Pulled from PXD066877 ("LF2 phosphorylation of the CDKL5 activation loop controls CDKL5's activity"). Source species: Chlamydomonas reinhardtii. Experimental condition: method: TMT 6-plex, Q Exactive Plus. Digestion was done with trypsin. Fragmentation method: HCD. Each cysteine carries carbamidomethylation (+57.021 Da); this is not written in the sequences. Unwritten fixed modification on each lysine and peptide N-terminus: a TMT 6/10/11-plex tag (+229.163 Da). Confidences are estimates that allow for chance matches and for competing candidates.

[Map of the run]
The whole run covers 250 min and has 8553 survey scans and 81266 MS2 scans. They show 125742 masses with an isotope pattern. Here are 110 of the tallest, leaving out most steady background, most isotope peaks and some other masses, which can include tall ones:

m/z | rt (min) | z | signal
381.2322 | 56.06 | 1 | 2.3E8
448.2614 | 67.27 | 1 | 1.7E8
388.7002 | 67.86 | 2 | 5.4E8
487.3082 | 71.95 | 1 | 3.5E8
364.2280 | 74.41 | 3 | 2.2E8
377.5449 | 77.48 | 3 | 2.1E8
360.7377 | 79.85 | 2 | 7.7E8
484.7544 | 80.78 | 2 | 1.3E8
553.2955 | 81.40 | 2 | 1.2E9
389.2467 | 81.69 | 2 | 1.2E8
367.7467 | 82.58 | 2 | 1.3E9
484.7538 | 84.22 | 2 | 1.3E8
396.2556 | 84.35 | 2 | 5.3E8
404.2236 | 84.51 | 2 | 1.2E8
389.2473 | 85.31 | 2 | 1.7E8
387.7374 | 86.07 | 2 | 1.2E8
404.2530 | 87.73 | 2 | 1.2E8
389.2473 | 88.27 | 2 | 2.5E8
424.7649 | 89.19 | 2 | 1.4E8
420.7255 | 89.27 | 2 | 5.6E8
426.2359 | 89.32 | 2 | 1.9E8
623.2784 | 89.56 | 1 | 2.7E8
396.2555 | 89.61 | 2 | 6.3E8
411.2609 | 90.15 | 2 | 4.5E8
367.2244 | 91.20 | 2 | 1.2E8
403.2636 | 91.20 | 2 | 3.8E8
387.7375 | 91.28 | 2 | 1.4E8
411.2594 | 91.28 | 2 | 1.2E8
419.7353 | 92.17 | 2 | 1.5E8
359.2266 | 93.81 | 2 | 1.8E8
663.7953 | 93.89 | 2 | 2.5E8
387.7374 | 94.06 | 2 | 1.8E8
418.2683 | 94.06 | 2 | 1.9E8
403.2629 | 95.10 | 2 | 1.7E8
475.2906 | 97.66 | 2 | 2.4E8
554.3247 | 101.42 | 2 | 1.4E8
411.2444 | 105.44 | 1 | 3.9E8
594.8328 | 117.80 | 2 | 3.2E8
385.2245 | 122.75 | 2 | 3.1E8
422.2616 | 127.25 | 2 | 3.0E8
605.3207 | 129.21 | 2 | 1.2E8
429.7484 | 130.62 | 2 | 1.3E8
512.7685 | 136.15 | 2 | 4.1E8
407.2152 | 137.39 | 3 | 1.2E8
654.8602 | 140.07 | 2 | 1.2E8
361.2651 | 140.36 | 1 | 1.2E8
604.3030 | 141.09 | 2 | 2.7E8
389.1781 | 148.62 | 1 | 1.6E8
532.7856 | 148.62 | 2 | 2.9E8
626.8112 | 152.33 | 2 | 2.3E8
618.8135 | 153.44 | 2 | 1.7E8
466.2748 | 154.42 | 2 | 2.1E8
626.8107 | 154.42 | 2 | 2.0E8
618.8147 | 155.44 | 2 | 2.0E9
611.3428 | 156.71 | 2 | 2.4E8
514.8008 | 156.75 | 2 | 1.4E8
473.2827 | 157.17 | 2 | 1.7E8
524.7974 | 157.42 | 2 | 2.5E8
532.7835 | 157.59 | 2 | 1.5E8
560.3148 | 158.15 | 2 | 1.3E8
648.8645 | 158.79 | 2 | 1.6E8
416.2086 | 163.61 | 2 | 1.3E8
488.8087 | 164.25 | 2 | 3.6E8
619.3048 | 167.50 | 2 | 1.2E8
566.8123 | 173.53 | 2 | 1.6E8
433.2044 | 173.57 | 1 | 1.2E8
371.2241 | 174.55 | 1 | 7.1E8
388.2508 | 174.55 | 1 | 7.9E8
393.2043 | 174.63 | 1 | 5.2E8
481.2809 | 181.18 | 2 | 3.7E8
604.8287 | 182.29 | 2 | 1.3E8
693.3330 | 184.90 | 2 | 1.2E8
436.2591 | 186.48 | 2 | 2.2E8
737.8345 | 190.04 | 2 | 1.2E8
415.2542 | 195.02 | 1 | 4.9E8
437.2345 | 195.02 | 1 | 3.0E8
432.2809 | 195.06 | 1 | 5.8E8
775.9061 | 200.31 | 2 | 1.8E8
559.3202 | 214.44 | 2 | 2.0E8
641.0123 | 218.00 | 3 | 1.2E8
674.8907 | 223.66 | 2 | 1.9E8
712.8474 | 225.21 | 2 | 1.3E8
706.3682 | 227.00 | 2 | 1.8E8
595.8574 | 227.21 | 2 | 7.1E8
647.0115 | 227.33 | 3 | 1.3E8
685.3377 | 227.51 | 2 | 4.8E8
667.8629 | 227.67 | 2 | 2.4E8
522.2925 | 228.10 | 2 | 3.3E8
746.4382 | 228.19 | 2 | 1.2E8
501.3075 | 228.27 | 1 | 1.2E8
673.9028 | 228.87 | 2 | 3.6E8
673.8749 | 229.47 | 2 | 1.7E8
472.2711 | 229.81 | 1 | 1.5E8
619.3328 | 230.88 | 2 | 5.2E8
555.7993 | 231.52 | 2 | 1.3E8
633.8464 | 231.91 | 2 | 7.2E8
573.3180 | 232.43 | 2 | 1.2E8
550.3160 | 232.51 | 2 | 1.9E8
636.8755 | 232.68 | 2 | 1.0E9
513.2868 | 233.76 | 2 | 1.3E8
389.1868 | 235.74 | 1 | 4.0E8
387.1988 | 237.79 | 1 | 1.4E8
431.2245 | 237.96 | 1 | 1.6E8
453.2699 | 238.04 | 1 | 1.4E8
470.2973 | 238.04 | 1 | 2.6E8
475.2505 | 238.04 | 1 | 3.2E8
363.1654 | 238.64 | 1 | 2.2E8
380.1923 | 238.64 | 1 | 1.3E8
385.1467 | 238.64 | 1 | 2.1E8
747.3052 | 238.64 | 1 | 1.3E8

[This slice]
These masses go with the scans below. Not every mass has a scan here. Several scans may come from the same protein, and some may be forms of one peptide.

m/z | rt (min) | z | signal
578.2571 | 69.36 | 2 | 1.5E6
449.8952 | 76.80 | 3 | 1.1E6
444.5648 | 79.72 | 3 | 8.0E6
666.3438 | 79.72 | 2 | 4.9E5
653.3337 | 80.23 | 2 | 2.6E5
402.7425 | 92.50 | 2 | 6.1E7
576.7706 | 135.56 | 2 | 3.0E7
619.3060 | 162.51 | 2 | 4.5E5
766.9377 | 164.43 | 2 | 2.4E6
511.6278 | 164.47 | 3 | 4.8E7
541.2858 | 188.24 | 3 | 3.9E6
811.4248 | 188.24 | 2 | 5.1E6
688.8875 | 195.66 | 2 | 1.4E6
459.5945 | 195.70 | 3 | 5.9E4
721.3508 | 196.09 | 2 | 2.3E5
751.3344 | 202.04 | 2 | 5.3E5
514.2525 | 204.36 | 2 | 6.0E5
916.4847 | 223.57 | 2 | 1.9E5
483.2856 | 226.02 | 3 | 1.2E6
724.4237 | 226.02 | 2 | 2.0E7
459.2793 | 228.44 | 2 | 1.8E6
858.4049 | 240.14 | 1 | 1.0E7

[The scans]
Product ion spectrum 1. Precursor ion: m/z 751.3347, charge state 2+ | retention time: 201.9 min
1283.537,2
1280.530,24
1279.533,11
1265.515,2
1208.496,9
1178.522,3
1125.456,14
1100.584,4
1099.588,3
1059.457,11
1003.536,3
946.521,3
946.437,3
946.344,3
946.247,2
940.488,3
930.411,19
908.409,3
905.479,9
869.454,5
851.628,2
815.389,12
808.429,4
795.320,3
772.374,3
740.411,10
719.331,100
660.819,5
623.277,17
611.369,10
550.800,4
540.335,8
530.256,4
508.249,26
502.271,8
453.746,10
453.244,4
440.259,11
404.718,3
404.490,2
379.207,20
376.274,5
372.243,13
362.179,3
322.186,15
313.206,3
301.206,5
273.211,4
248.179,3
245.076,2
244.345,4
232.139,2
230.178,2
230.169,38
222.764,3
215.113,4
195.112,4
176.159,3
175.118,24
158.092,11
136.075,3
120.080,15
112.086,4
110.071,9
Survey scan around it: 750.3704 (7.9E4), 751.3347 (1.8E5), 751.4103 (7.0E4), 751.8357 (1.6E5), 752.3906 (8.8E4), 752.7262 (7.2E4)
Sequence: M(ox)GCIGDDEFGR
Probability: 99%
Lower-ranked matches: nothing close
Assignments: 112.086: R-NH3 immonium, 120.080: F immonium, 158.092: y1-NH3, 175.118: y1, 215.113: y2-NH3, 230.169: intact tag, 232.139: y2, 362.179: y3-NH3, 379.207: y3, 508.249: y4, 530.256: b3-CH4SO, 623.277: y5, 719.331: p-CH4SO(2+), 795.320: y7, 815.389: b6-CH4SO, 908.409: y8, 930.411: b7-CH4SO, 1059.457: b8-CH4SO, 1125.456: y10

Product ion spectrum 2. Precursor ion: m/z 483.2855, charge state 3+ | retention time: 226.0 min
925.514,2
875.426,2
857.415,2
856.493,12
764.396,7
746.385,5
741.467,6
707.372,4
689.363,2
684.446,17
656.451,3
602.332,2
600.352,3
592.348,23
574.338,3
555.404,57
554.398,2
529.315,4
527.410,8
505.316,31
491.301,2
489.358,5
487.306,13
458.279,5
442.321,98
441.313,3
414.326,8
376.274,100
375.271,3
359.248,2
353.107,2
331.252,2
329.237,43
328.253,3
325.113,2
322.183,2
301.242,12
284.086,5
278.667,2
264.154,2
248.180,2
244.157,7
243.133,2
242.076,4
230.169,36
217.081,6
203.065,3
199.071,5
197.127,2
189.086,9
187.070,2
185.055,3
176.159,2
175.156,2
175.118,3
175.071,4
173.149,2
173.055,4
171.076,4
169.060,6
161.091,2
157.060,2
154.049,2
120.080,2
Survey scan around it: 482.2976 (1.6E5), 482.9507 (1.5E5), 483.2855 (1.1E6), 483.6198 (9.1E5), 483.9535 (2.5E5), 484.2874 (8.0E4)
Sequence: VLIEGDSEK
Probability: 99%
Lower-ranked matches: nothing close
Assignments: 169.060: int. EG-H2O, 173.055: int. GD, 175.071: int. DS-CO, 185.055: int. DS-H2O, 187.070: int. EG, 189.086: int. SE-CO, 199.071: int. SE-H2O, 203.065: int. DS, 217.081: int. SE, 230.169: intact tag, 243.133: int. IE, 244.157: y2-H2O(2+), 301.242: a1, 329.237: b1, 359.248: y1-NH3, 376.274: y1, 414.326: a2, 442.321: b2, 487.306: y2-H2O, 505.316: y2, 527.410: a3, 555.404: b3, 574.338: y3-H2O, 592.348: y3, 656.451: a4, 684.446: b4, 689.363: y4-H2O, 707.372: y4, 741.467: b5, 746.385: y5-H2O, 764.396: y5, 856.493: b6, 875.426: y6-H2O, 925.514: b7-H2O

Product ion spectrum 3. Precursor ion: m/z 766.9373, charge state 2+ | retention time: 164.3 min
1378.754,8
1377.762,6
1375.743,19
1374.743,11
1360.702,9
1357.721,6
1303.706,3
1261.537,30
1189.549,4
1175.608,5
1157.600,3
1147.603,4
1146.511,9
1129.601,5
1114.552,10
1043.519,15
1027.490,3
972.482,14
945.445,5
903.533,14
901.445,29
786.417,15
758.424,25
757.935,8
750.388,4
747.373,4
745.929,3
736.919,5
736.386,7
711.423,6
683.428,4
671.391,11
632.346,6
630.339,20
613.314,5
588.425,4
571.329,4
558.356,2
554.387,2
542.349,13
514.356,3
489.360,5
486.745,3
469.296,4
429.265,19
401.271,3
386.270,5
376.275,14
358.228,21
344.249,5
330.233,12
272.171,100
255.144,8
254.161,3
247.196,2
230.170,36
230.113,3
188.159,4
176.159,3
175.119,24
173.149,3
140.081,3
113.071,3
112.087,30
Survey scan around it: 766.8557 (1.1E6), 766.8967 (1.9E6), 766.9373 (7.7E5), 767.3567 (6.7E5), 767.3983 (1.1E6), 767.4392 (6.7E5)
Sequence: REDGEEVIK
Probability: 99%
Lower-ranked matches: nothing close
Assignments: 112.087: R-NH3 immonium, 230.170: intact tag, 376.275: y1, 386.270: b1, 489.360: y2, 588.425: y3, 613.314: b3-NH3, 630.339: b3, 757.935: p-H2O(2+), 758.424: p-NH3(2+), 903.533: y6, 945.445: b6, 1027.490: b7-NH3, 1129.601: y8-H2O, 1147.603: y8, 1157.600: b8

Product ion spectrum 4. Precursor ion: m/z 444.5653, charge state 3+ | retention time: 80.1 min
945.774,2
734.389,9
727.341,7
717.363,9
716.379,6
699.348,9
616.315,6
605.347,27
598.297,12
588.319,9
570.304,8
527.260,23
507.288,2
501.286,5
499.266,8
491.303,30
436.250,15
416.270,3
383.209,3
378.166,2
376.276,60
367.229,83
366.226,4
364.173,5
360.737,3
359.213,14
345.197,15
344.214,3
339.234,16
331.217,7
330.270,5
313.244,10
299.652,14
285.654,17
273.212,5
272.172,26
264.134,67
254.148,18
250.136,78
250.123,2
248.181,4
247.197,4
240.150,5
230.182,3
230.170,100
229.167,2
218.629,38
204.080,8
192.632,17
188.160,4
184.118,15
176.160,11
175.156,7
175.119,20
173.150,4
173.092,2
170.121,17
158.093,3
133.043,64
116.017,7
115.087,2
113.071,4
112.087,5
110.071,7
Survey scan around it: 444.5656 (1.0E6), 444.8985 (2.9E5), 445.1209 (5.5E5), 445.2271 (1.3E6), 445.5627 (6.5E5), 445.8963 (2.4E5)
Sequence: HCAENDK
Probability: 99%
Lower-ranked matches: nothing close
Assignments: 110.071: H immonium, 133.043: C(cam) immonium, 184.118: b1(2+), 230.170: intact tag, 264.134: b2(2+), 299.652: b3(2+), 339.234: a1, 364.173: b4(2+), 367.229: b1, 376.276: y1, 491.303: y2, 499.266: a2, 527.260: b2, 570.304: a3, 588.319: y3-NH3, 598.297: b3, 605.347: y3, 699.348: a4, 716.379: y4-H2O, 717.363: y4-NH3, 727.341: b4, 734.389: y4

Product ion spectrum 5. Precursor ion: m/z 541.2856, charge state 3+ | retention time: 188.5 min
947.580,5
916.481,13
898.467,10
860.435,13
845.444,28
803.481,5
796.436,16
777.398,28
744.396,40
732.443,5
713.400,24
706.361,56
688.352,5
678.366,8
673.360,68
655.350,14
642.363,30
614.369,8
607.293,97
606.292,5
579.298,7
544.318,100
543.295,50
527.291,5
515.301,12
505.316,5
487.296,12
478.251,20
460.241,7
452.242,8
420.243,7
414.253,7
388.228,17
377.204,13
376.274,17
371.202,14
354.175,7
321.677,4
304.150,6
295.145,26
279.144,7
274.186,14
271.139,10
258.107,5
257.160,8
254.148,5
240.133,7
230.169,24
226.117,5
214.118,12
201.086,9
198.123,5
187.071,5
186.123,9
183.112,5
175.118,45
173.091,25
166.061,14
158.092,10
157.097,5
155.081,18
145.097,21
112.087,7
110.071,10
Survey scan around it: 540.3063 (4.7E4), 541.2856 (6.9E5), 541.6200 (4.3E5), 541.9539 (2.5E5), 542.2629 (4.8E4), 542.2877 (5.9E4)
Sequence: M(ox)TEVATAEGVNVR
Probability: 99%
Lower-ranked matches: nothing close
Assignments: 112.087: R-NH3 immonium, 145.097: int. AT-CO, 155.081: int. AT-H2O, 157.097: int. GV, 158.092: y1-NH3, 173.091: int. AT, 175.118: y1, 186.123: int. VN-CO, 187.071: int. EG, 201.086: int. AE, 214.118: int. VN, 230.169: intact tag, 257.160: y2-NH3, 258.107: int. AEG, 271.139: int. GVN, 274.186: y2, 371.202: y3-NH3, 377.204: b1, 388.228: y3, 414.253: b2-CH4SO, 460.241: b2-H2O, 478.251: b2, 487.296: y4, 527.291: y5-NH3, 543.295: b3-CH4SO, 544.318: y5, 579.298: a3, 607.293: b3, 642.363: b4-CH4SO, 655.350: y6-H2O, 673.360: y6, 678.366: a4, 688.352: b4-H2O, 706.361: b4, 713.400: b5-CH4SO, 744.396: y7, 777.398: b5, 845.444: y8, 860.435: b6-H2O, 898.467: y9-H2O, 916.481: y9

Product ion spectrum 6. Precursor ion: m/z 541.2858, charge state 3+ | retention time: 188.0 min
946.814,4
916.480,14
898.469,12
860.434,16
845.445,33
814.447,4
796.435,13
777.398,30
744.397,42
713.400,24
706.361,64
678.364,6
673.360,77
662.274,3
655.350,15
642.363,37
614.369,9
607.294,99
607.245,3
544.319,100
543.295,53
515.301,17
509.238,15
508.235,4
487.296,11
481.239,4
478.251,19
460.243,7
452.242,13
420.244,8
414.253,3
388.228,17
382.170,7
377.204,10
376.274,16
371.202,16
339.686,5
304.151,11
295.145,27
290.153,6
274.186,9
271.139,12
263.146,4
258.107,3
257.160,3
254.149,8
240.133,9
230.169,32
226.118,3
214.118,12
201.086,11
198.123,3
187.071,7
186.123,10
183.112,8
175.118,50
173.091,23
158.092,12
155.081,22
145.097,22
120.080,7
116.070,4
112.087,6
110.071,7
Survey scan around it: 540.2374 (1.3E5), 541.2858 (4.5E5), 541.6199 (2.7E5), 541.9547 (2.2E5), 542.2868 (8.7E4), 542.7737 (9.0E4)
Same precursor as scan 5. Shared peaks include that scan's y2, y3, y4, y5, y6, y7, y8 and y9.
Sequence: M(ox)TEVATAEGVNVR
Probability: 99%
Lower-ranked matches: nothing close
Assignments: 112.087: R-NH3 immonium, 145.097: int. AT-CO, 155.081: int. AT-H2O, 158.092: y1-NH3, 173.091: int. AT, 175.118: y1, 186.123: int. VN-CO, 187.071: int. EG, 201.086: int. AE, 214.118: int. VN, 230.169: intact tag, 257.160: y2-NH3, 258.107: int. AEG, 271.139: int. GVN, 274.186: y2, 371.202: y3-NH3, 377.204: b1, 388.228: y3, 414.253: b2-CH4SO, 460.243: b2-H2O, 478.251: b2, 487.296: y4, 543.295: b3-CH4SO, 544.319: y5, 607.294: b3, 642.363: b4-CH4SO, 655.350: y6-H2O, 673.360: y6, 678.364: a4, 706.361: b4, 713.400: b5-CH4SO, 744.397: y7, 777.398: b5, 814.447: b6-CH4SO, 845.445: y8, 860.434: b6-H2O, 898.469: y9-H2O, 916.480: y9

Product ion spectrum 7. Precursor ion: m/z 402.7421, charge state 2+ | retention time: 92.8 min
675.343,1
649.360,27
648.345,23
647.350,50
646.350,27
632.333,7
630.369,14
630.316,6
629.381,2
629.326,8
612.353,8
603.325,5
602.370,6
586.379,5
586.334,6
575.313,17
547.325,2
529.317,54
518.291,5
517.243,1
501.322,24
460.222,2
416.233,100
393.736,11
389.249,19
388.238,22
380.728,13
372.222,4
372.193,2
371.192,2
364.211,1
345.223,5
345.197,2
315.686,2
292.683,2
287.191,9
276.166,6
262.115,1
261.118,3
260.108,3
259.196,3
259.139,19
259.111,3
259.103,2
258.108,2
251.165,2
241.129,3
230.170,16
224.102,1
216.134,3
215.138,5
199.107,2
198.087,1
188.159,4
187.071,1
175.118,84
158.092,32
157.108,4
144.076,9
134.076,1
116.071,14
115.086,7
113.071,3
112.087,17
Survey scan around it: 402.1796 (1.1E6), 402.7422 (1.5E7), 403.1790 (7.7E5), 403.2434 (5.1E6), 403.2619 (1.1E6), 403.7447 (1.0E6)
Sequence: unassigned

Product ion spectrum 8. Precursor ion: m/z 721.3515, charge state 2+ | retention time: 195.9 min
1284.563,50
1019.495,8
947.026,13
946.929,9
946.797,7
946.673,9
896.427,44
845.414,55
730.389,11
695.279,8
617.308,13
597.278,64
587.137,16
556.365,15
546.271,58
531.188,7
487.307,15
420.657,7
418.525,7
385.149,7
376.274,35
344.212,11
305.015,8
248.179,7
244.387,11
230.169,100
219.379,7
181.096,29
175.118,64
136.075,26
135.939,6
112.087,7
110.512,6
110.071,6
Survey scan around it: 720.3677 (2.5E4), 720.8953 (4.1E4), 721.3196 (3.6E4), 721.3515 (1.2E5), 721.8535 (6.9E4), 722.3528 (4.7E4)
Sequence: NSDAIDYCVR
Probability: 90%
Lower-ranked matches: nothing close
Assignments: 112.087: R-NH3 immonium, 136.075: Y immonium, 175.118: y1, 230.169: intact tag, 344.212: b1, 546.271: b3, 597.278: y4, 617.308: b4, 695.279: y5-NH3, 730.389: b5, 845.414: b6, 896.427: y7

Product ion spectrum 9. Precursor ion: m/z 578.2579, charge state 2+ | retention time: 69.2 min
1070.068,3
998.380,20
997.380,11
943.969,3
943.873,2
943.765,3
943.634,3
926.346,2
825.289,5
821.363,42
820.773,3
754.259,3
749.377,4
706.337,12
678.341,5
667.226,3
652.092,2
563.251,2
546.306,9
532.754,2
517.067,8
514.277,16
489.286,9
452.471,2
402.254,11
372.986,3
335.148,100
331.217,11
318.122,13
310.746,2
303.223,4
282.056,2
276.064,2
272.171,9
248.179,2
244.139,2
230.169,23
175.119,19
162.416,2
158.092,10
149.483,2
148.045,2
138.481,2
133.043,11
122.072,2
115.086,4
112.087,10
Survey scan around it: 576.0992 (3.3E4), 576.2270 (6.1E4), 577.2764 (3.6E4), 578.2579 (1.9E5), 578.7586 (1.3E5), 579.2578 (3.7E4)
Sequence: TASGCDCR
Probability: 99%
Lower-ranked matches: nothing close
Assignments: 112.087: R-NH3 immonium, 133.043: C(cam) immonium, 158.092: y1-NH3, 175.119: y1, 230.169: intact tag, 276.064: int. CD, 303.223: a1, 318.122: y2-NH3, 331.217: b1, 335.148: y2, 402.254: b2, 489.286: b3, 546.306: b4, 667.226: y5, 678.341: a5, 706.337: b5, 754.259: y6, 821.363: b6, 825.289: y7

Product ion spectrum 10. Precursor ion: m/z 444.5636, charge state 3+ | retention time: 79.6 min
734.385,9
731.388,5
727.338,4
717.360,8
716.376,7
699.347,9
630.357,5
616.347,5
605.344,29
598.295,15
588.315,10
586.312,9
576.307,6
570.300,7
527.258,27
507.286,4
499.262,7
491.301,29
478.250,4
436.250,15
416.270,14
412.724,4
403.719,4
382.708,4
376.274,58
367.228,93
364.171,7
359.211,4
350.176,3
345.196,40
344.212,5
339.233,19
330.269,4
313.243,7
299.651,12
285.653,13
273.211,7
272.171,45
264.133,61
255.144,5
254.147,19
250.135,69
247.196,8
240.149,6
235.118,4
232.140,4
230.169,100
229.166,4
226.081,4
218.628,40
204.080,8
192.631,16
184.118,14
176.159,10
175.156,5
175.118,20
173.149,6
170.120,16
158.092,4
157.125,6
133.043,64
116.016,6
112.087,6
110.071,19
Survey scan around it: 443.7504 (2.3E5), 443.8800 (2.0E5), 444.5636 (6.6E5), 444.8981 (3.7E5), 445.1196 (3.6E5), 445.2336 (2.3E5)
Same precursor as scan 4. The peaks in common include that scan's b3, b3(2+), b4, b4(2+), y1, y2, y3 and y4.
Sequence: HCAENDK
Probability: 99%
Lower-ranked matches: nothing close
Assignments: 110.071: H immonium, 133.043: C(cam) immonium, 184.118: b1(2+), 230.169: intact tag, 264.133: b2(2+), 299.651: b3(2+), 339.233: a1, 364.171: b4(2+), 367.228: b1, 376.274: y1, 491.301: y2, 499.262: a2, 527.258: b2, 570.300: a3, 588.315: y3-NH3, 598.295: b3, 605.344: y3, 699.347: a4, 716.376: y4-H2O, 717.360: y4-NH3, 727.338: b4, 734.385: y4

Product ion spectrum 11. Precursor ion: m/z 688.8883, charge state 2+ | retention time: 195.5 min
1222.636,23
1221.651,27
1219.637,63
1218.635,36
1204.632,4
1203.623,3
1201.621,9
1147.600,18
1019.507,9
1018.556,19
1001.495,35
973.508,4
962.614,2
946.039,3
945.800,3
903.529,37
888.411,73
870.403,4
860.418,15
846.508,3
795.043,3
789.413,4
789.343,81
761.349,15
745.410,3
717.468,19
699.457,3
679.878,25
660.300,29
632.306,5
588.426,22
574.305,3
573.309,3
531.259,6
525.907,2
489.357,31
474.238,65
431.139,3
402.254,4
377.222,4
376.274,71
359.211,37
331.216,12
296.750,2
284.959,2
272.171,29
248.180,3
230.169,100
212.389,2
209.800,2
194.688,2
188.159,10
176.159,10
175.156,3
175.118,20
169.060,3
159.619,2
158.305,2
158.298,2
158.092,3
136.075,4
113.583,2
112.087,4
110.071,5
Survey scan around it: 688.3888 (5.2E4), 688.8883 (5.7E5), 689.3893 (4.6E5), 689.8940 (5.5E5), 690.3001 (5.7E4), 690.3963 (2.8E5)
Relative to scan 3, this peptide measures about 156.10 Da lighter. Recurring here: that scan's y1, y2, y3 and y6. Moved by the same mass: that scan's b3 to 474.238 (b2 here), b6 to 789.343 (b5 here), b8 to 1001.495 (b7 here).
Sequence: EDGEEVIK
Probability: 99%
Lower-ranked matches: nothing close
Assignments: 230.169: intact tag, 331.216: a1, 359.211: b1, 376.274: y1, 431.139: int. DGEE, 474.238: b2, 489.357: y2, 531.259: b3, 588.426: y3, 632.306: a4, 660.300: b4, 679.878: p-H2O(2+), 699.457: y4-H2O, 717.468: y4, 761.349: a5, 789.343: b5, 846.508: y5, 860.418: a6, 870.403: b6-H2O, 888.411: b6, 903.529: y6, 1001.495: b7, 1018.556: y7

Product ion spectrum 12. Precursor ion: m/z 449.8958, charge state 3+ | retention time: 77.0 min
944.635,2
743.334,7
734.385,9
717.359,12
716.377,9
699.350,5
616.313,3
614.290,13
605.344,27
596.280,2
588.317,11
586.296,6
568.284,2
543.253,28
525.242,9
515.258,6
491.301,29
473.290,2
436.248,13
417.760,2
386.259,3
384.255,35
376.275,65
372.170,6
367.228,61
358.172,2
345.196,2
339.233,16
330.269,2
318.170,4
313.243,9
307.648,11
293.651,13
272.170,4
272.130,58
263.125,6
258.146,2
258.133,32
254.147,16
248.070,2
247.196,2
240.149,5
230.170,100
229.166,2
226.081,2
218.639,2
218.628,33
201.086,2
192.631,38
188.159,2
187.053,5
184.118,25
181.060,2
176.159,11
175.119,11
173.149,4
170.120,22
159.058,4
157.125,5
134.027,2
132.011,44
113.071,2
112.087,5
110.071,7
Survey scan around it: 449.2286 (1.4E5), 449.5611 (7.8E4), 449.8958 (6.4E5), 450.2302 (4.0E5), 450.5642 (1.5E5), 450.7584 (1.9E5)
Against scan 4, the neutral mass is about 15.99 Da heavier. Recurring here: that scan's y1, y2, y3 and y4. Shifted by that mass, divided by the ion's charge: scan 4's b2 to 543.253, b2(2+) to 272.130, b3 to 614.290, b3(2+) to 307.648, b4 to 743.334.
Sequence: H(ox)CAENDK
Probability: 75%
Lower-ranked matches: nothing close
Assignments: 110.071: H immonium, 230.170: intact tag, 263.125: b2-H2O(2+), 272.130: b2(2+), 307.648: b3(2+), 372.170: b4(2+), 376.275: y1, 473.290: y2-H2O, 491.301: y2, 515.258: a2, 525.242: b2-H2O, 543.253: b2, 586.296: a3, 588.317: y3-NH3, 596.280: b3-H2O, 605.344: y3, 614.290: b3, 716.377: y4-H2O, 717.359: y4-NH3, 734.385: y4, 743.334: b4

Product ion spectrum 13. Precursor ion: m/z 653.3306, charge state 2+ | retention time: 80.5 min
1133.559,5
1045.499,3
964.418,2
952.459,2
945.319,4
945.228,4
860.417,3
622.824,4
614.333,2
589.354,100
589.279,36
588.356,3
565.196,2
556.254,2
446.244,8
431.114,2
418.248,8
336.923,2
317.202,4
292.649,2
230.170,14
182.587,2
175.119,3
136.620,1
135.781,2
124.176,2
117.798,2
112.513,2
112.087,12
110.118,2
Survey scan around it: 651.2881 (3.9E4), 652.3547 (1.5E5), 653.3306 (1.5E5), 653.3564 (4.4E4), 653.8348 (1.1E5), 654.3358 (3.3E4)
Sequence: not identified

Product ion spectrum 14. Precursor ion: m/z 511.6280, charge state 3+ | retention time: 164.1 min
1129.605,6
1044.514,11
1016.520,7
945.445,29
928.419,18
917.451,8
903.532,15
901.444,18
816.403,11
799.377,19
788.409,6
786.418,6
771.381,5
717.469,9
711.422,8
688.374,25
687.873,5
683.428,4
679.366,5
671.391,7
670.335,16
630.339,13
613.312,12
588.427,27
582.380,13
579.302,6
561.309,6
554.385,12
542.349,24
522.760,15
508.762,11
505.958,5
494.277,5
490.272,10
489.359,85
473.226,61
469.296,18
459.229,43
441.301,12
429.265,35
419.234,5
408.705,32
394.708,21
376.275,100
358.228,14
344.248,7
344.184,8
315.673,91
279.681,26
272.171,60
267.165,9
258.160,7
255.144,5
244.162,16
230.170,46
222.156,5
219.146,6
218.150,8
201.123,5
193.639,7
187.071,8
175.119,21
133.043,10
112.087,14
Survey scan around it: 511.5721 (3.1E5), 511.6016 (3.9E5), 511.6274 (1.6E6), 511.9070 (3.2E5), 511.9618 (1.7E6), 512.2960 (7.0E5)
Same neutral mass as scan 3, in a different charge state and at about the same time. The peaks in common include scan 3's b3, b6, y1, y2, y3 and y6.
Sequence: REDGEEVIK
Probability: 99%
Lower-ranked matches: nothing close
Assignments: 112.087: R-NH3 immonium, 187.071: int. GE, 193.639: b1(2+), 230.170: intact tag, 258.160: b2(2+), 315.673: b3(2+), 344.184: b4(2+), 376.275: y1, 408.705: b5(2+), 473.226: b6(2+), 489.359: y2, 522.760: b7(2+), 579.302: b8(2+), 588.427: y3, 613.312: b3-NH3, 630.339: b3, 670.335: b4-NH3, 717.469: y4, 788.409: a5, 799.377: b5-NH3, 816.403: b5, 903.532: y6, 917.451: a6, 928.419: b6-NH3, 945.445: b6, 1016.520: a7, 1044.514: b7

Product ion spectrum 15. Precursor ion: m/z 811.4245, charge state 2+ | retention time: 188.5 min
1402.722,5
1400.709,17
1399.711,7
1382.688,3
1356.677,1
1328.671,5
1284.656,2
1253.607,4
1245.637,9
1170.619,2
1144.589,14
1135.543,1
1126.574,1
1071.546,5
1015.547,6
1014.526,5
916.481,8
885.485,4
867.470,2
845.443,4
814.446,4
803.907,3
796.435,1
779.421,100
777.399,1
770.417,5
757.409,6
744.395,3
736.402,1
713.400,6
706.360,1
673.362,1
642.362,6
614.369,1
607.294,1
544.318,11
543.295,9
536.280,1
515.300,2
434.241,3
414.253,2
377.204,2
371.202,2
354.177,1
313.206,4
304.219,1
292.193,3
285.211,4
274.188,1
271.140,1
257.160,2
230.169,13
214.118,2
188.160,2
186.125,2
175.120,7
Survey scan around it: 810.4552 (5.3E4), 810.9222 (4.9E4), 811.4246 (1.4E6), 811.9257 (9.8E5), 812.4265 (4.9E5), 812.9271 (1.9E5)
The same neutral mass as scan 5, at another charge and at about the same time. Recurring here: that scan's b5, y1, y2, y5, y6, y7, y8 and y9.
Sequence: M(ox)TEVATAEGVNVR
Probability: 99%
Lower-ranked matches: nothing close
Assignments: 175.120: y1, 230.169: intact tag, 257.160: y2-NH3, 271.140: int. GVN, 274.188: y2, 371.202: y3-NH3, 377.204: b1, 414.253: b2-CH4SO, 543.295: b3-CH4SO, 544.318: y5, 607.294: b3, 642.362: b4-CH4SO, 673.362: y6, 706.360: b4, 713.400: b5-CH4SO, 744.395: y7, 777.399: b5, 779.421: p-CH4SO(2+), 814.446: b6-CH4SO, 845.443: y8, 885.485: b7-CH4SO, 916.481: y9, 1014.526: b8-CH4SO, 1015.547: y10, 1071.546: b9-CH4SO, 1126.574: y11-H2O, 1135.543: b9, 1144.589: y11, 1170.619: b10-CH4SO, 1245.637: y12, 1284.656: b11-CH4SO

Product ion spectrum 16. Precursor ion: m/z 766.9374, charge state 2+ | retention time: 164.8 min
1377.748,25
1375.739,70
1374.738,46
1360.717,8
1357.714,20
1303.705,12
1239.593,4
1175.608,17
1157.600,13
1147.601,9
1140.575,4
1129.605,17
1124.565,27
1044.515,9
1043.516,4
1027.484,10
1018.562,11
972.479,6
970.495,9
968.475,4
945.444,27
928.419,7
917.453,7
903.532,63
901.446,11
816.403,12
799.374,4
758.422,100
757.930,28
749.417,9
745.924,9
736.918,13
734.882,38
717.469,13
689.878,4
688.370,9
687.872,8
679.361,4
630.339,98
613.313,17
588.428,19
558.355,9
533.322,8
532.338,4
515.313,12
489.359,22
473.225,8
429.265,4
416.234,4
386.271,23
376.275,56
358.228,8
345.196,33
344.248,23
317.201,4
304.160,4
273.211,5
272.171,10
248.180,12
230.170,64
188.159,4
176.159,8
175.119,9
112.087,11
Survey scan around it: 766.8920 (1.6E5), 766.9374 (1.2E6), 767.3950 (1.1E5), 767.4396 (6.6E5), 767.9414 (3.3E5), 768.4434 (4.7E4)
The same precursor as scan 3. Shared peaks include scan 3's b3, b6, b8, y1, y2, y3, y6 and y8.
Sequence: REDGEEVIK
Probability: 99%
Lower-ranked matches: nothing close
Assignments: 112.087: R-NH3 immonium, 230.170: intact tag, 376.275: y1, 386.271: b1, 473.225: b6(2+), 489.359: y2, 515.313: b2, 588.428: y3, 613.313: b3-NH3, 630.339: b3, 717.469: y4, 757.930: p-H2O(2+), 758.422: p-NH3(2+), 799.374: b5-NH3, 816.403: b5, 903.532: y6, 917.453: a6, 928.419: b6-NH3, 945.444: b6, 1018.562: y7, 1027.484: b7-NH3, 1044.515: b7, 1129.605: a8, 1140.575: b8-NH3, 1147.601: y8, 1157.600: b8

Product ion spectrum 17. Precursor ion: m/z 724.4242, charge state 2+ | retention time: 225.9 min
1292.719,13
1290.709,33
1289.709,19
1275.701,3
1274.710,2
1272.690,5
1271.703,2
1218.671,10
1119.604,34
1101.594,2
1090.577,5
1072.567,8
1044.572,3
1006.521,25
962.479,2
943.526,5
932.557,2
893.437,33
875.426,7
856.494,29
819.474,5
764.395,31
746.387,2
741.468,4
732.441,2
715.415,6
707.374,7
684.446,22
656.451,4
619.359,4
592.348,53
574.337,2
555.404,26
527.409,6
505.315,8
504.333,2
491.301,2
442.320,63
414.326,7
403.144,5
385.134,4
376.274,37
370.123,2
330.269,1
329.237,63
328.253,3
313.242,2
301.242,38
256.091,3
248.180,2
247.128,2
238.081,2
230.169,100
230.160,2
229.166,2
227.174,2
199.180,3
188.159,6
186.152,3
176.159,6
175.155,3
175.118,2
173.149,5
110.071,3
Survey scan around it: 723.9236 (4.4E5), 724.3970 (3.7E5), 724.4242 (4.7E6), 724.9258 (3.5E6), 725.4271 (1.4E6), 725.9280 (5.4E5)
Same neutral mass as scan 2, at another charge and at about the same time. Recurring here: that scan's b4, b5, b6, y1, y2, y3, y4 and y5.
Sequence: VLIEGDSEK
Probability: 99%
Lower-ranked matches: nothing close
Assignments: 199.180: int. LI-CO, 227.174: int. LI, 230.169: intact tag, 301.242: a1, 329.237: b1, 376.274: y1, 414.326: a2, 442.320: b2, 505.315: y2, 527.409: a3, 555.404: b3, 574.337: y3-H2O, 592.348: y3, 656.451: a4, 684.446: b4, 707.374: y4, 715.415: p-H2O(2+), 741.468: b5, 746.387: y5-H2O, 764.395: y5, 856.494: b6, 875.426: y6-H2O, 893.437: y6, 943.526: b7, 1006.521: y7, 1044.572: a8, 1072.567: b8, 1101.594: y8-H2O, 1119.604: y8

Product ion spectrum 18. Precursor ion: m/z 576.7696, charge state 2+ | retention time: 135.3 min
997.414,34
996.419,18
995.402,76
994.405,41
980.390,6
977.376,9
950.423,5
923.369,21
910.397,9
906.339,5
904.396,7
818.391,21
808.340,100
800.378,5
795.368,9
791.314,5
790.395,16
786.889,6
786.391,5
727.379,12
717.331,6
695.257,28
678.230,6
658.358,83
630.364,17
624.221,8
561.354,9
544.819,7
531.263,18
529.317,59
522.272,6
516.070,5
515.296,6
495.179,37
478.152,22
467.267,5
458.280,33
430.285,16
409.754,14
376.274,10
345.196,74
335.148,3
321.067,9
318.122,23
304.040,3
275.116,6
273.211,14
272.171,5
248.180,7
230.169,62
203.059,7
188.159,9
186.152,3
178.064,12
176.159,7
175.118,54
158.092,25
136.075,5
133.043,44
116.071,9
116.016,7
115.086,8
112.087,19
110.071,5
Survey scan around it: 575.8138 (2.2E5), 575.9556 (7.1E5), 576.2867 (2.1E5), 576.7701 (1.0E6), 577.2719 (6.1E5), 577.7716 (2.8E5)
Sequence: DIAECCR
Probability: 99%
Lower-ranked matches: nothing close
Assignments: 112.087: R-NH3 immonium, 133.043: C(cam) immonium, 158.092: y1-NH3, 175.118: y1, 230.169: intact tag, 318.122: y2-NH3, 321.067: int. CC, 335.148: y2, 345.196: b1, 430.285: a2, 458.280: b2, 478.152: y3-NH3, 495.179: y3, 529.317: b3, 624.221: y4, 630.364: a4, 658.358: b4, 678.230: y5-NH3, 695.257: y5, 790.395: a5, 791.314: y6-NH3, 800.378: b5-H2O, 808.340: y6, 818.391: b5

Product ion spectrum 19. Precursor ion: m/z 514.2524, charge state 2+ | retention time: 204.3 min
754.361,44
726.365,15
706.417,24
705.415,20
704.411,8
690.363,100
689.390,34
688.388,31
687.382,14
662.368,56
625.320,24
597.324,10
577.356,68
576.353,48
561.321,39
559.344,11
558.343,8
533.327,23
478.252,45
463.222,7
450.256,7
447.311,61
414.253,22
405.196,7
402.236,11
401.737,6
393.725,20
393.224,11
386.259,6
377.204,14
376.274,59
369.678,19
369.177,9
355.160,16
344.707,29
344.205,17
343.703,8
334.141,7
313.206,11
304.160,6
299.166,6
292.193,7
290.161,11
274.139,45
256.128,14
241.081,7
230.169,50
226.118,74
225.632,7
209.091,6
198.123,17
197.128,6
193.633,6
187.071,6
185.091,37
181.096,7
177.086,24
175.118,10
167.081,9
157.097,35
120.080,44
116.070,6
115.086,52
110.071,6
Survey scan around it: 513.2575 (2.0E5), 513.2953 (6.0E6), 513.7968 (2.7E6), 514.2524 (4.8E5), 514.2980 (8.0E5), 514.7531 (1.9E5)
Sequence: M(ox)TFEPSA
Probability: 60%
Lower-ranked matches: nothing close
Assignments: 120.080: F immonium, 177.086: y2, 230.169: intact tag, 256.128: y3-H2O, 274.139: y3, 377.204: b1, 414.253: b2-CH4SO, 450.256: a2, 478.252: b2, 561.321: b3-CH4SO, 597.324: a3, 625.320: b3, 690.363: b4-CH4SO, 726.365: a4, 754.361: b4

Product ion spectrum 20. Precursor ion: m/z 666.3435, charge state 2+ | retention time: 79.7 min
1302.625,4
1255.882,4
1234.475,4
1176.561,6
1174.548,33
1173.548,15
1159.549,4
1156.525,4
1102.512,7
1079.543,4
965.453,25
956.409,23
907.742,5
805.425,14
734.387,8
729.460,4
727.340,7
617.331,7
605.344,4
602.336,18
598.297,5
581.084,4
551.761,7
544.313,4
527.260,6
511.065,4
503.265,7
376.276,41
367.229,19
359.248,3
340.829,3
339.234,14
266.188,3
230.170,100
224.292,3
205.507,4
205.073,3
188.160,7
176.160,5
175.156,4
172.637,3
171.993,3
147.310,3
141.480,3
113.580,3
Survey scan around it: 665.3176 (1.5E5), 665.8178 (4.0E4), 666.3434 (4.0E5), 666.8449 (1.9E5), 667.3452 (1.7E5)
The same neutral mass as scan 4, at another charge and at about the same time. Recurring here: that scan's b1, b2, b3, b4, y1, y3 and y4.
Sequence: HCAENDK
Probability: 99%
Lower-ranked matches: nothing close
Assignments: 230.170: intact tag, 339.234: a1, 359.248: y1-NH3, 367.229: b1, 376.276: y1, 527.260: b2, 598.297: b3, 605.344: y3, 727.340: b4, 734.387: y4, 805.425: y5, 956.409: b6, 965.453: y6

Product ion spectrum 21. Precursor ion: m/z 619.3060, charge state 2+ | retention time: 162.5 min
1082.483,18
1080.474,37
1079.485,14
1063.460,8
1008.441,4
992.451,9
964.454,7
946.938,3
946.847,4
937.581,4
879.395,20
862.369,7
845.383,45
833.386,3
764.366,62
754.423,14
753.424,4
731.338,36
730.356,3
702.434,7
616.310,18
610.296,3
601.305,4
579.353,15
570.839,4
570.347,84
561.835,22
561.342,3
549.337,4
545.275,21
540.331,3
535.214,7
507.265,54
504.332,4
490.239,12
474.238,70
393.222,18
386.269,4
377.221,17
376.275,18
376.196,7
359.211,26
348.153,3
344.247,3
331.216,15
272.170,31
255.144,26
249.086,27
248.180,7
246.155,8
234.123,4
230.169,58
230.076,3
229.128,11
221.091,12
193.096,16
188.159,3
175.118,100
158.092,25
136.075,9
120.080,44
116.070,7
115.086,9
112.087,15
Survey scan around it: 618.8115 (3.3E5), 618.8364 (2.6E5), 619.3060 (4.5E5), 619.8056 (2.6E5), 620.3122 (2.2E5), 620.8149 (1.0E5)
Sequence: no peptide assigned

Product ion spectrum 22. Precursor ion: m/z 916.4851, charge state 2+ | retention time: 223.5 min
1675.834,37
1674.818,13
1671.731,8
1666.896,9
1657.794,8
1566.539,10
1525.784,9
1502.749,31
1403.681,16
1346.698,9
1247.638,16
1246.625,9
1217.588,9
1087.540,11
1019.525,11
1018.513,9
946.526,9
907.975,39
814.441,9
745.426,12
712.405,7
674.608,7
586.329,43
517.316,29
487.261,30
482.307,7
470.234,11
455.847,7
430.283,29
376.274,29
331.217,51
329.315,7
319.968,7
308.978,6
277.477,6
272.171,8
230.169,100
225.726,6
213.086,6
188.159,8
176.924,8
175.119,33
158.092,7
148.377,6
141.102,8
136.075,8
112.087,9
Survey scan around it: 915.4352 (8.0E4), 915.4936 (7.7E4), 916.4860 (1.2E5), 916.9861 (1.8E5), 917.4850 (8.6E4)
Sequence: TVSVEGSEVEVPAGSR
Probability: 95%
Lower-ranked matches: nothing close
Assignments: 112.087: R-NH3 immonium, 158.092: y1-NH3, 175.119: y1, 230.169: intact tag, 331.217: b1, 430.283: b2, 470.234: y5-NH3, 487.261: y5, 517.316: b3, 586.329: y6, 745.426: b5, 814.441: y8, 907.975: p-NH3(2+), 1018.513: b8, 1019.525: b8 iso1, 1087.540: y11, 1246.625: b10

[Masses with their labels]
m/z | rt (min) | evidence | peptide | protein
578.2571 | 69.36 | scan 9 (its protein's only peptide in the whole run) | TASGCDCR | SRCR domain-containing protein (A0A2K3DT68) (rests on one peptide)
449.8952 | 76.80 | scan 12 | H(ox)CAENDK (uncertain) | Adenosine kinase (A0A2K3DZ72), if the peptide is right
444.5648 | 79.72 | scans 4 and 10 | HCAENDK | Adenosine kinase (A0A2K3DZ72)
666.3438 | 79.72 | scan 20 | HCAENDK | Adenosine kinase (A0A2K3DZ72)
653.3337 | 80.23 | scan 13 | not assigned | -
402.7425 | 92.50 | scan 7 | not assigned | -
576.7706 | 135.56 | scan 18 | DIAECCR | Adenosine kinase (A0A2K3DZ72)
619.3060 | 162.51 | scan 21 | not assigned | -
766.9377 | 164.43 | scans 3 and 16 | REDGEEVIK | Uncharacterized protein (A8JG73)
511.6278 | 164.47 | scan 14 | REDGEEVIK | Uncharacterized protein (A8JG73)
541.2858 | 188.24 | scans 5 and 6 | M(ox)TEVATAEGVNVR | Adenosine kinase (A0A2K3DZ72)
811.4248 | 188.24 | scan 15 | M(ox)TEVATAEGVNVR | Adenosine kinase (A0A2K3DZ72)
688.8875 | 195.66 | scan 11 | EDGEEVIK | Uncharacterized protein (A8JG73)
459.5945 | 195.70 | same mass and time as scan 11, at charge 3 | EDGEEVIK | Uncharacterized protein (A8JG73)
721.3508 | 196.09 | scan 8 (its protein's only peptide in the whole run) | NSDAIDYCVR | Pherophorin domain-containing protein (A0A2K3DDN3) (rests on one peptide)
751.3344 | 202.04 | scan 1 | M(ox)GCIGDDEFGR | Adenosine kinase (A0A2K3DZ72)
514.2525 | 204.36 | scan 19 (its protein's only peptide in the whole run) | M(ox)TFEPSA (uncertain) | Cysteine synthase (A8ISA9), if the peptide is right (rests on one peptide)
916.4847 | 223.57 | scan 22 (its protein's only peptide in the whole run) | TVSVEGSEVEVPAGSR | peptidylprolyl isomerase (A0A2K3DES1) (rests on one peptide)
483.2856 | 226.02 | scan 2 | VLIEGDSEK | Uncharacterized protein (A8JG73)
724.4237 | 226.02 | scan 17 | VLIEGDSEK | Uncharacterized protein (A8JG73)
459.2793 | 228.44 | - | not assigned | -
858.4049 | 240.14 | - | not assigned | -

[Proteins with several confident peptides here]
- Scans 1, 4, 5, 6, 10, 15, 18 and 20: 4 peptides of Adenosine kinase (CHLRE_03g204601v5, A0A2K3DZ72). These scans cover residues 1-11, 13-25, 98-104 and 230-236 of its 262 residues. Scan 12 may belong here too.
- Scans 2, 3, 11, 14, 16 and 17: 3 peptides of Uncharacterized protein (CHLRE_05g233050v5, A8JG73). These scans cover residues 118-135 of its 180 residues.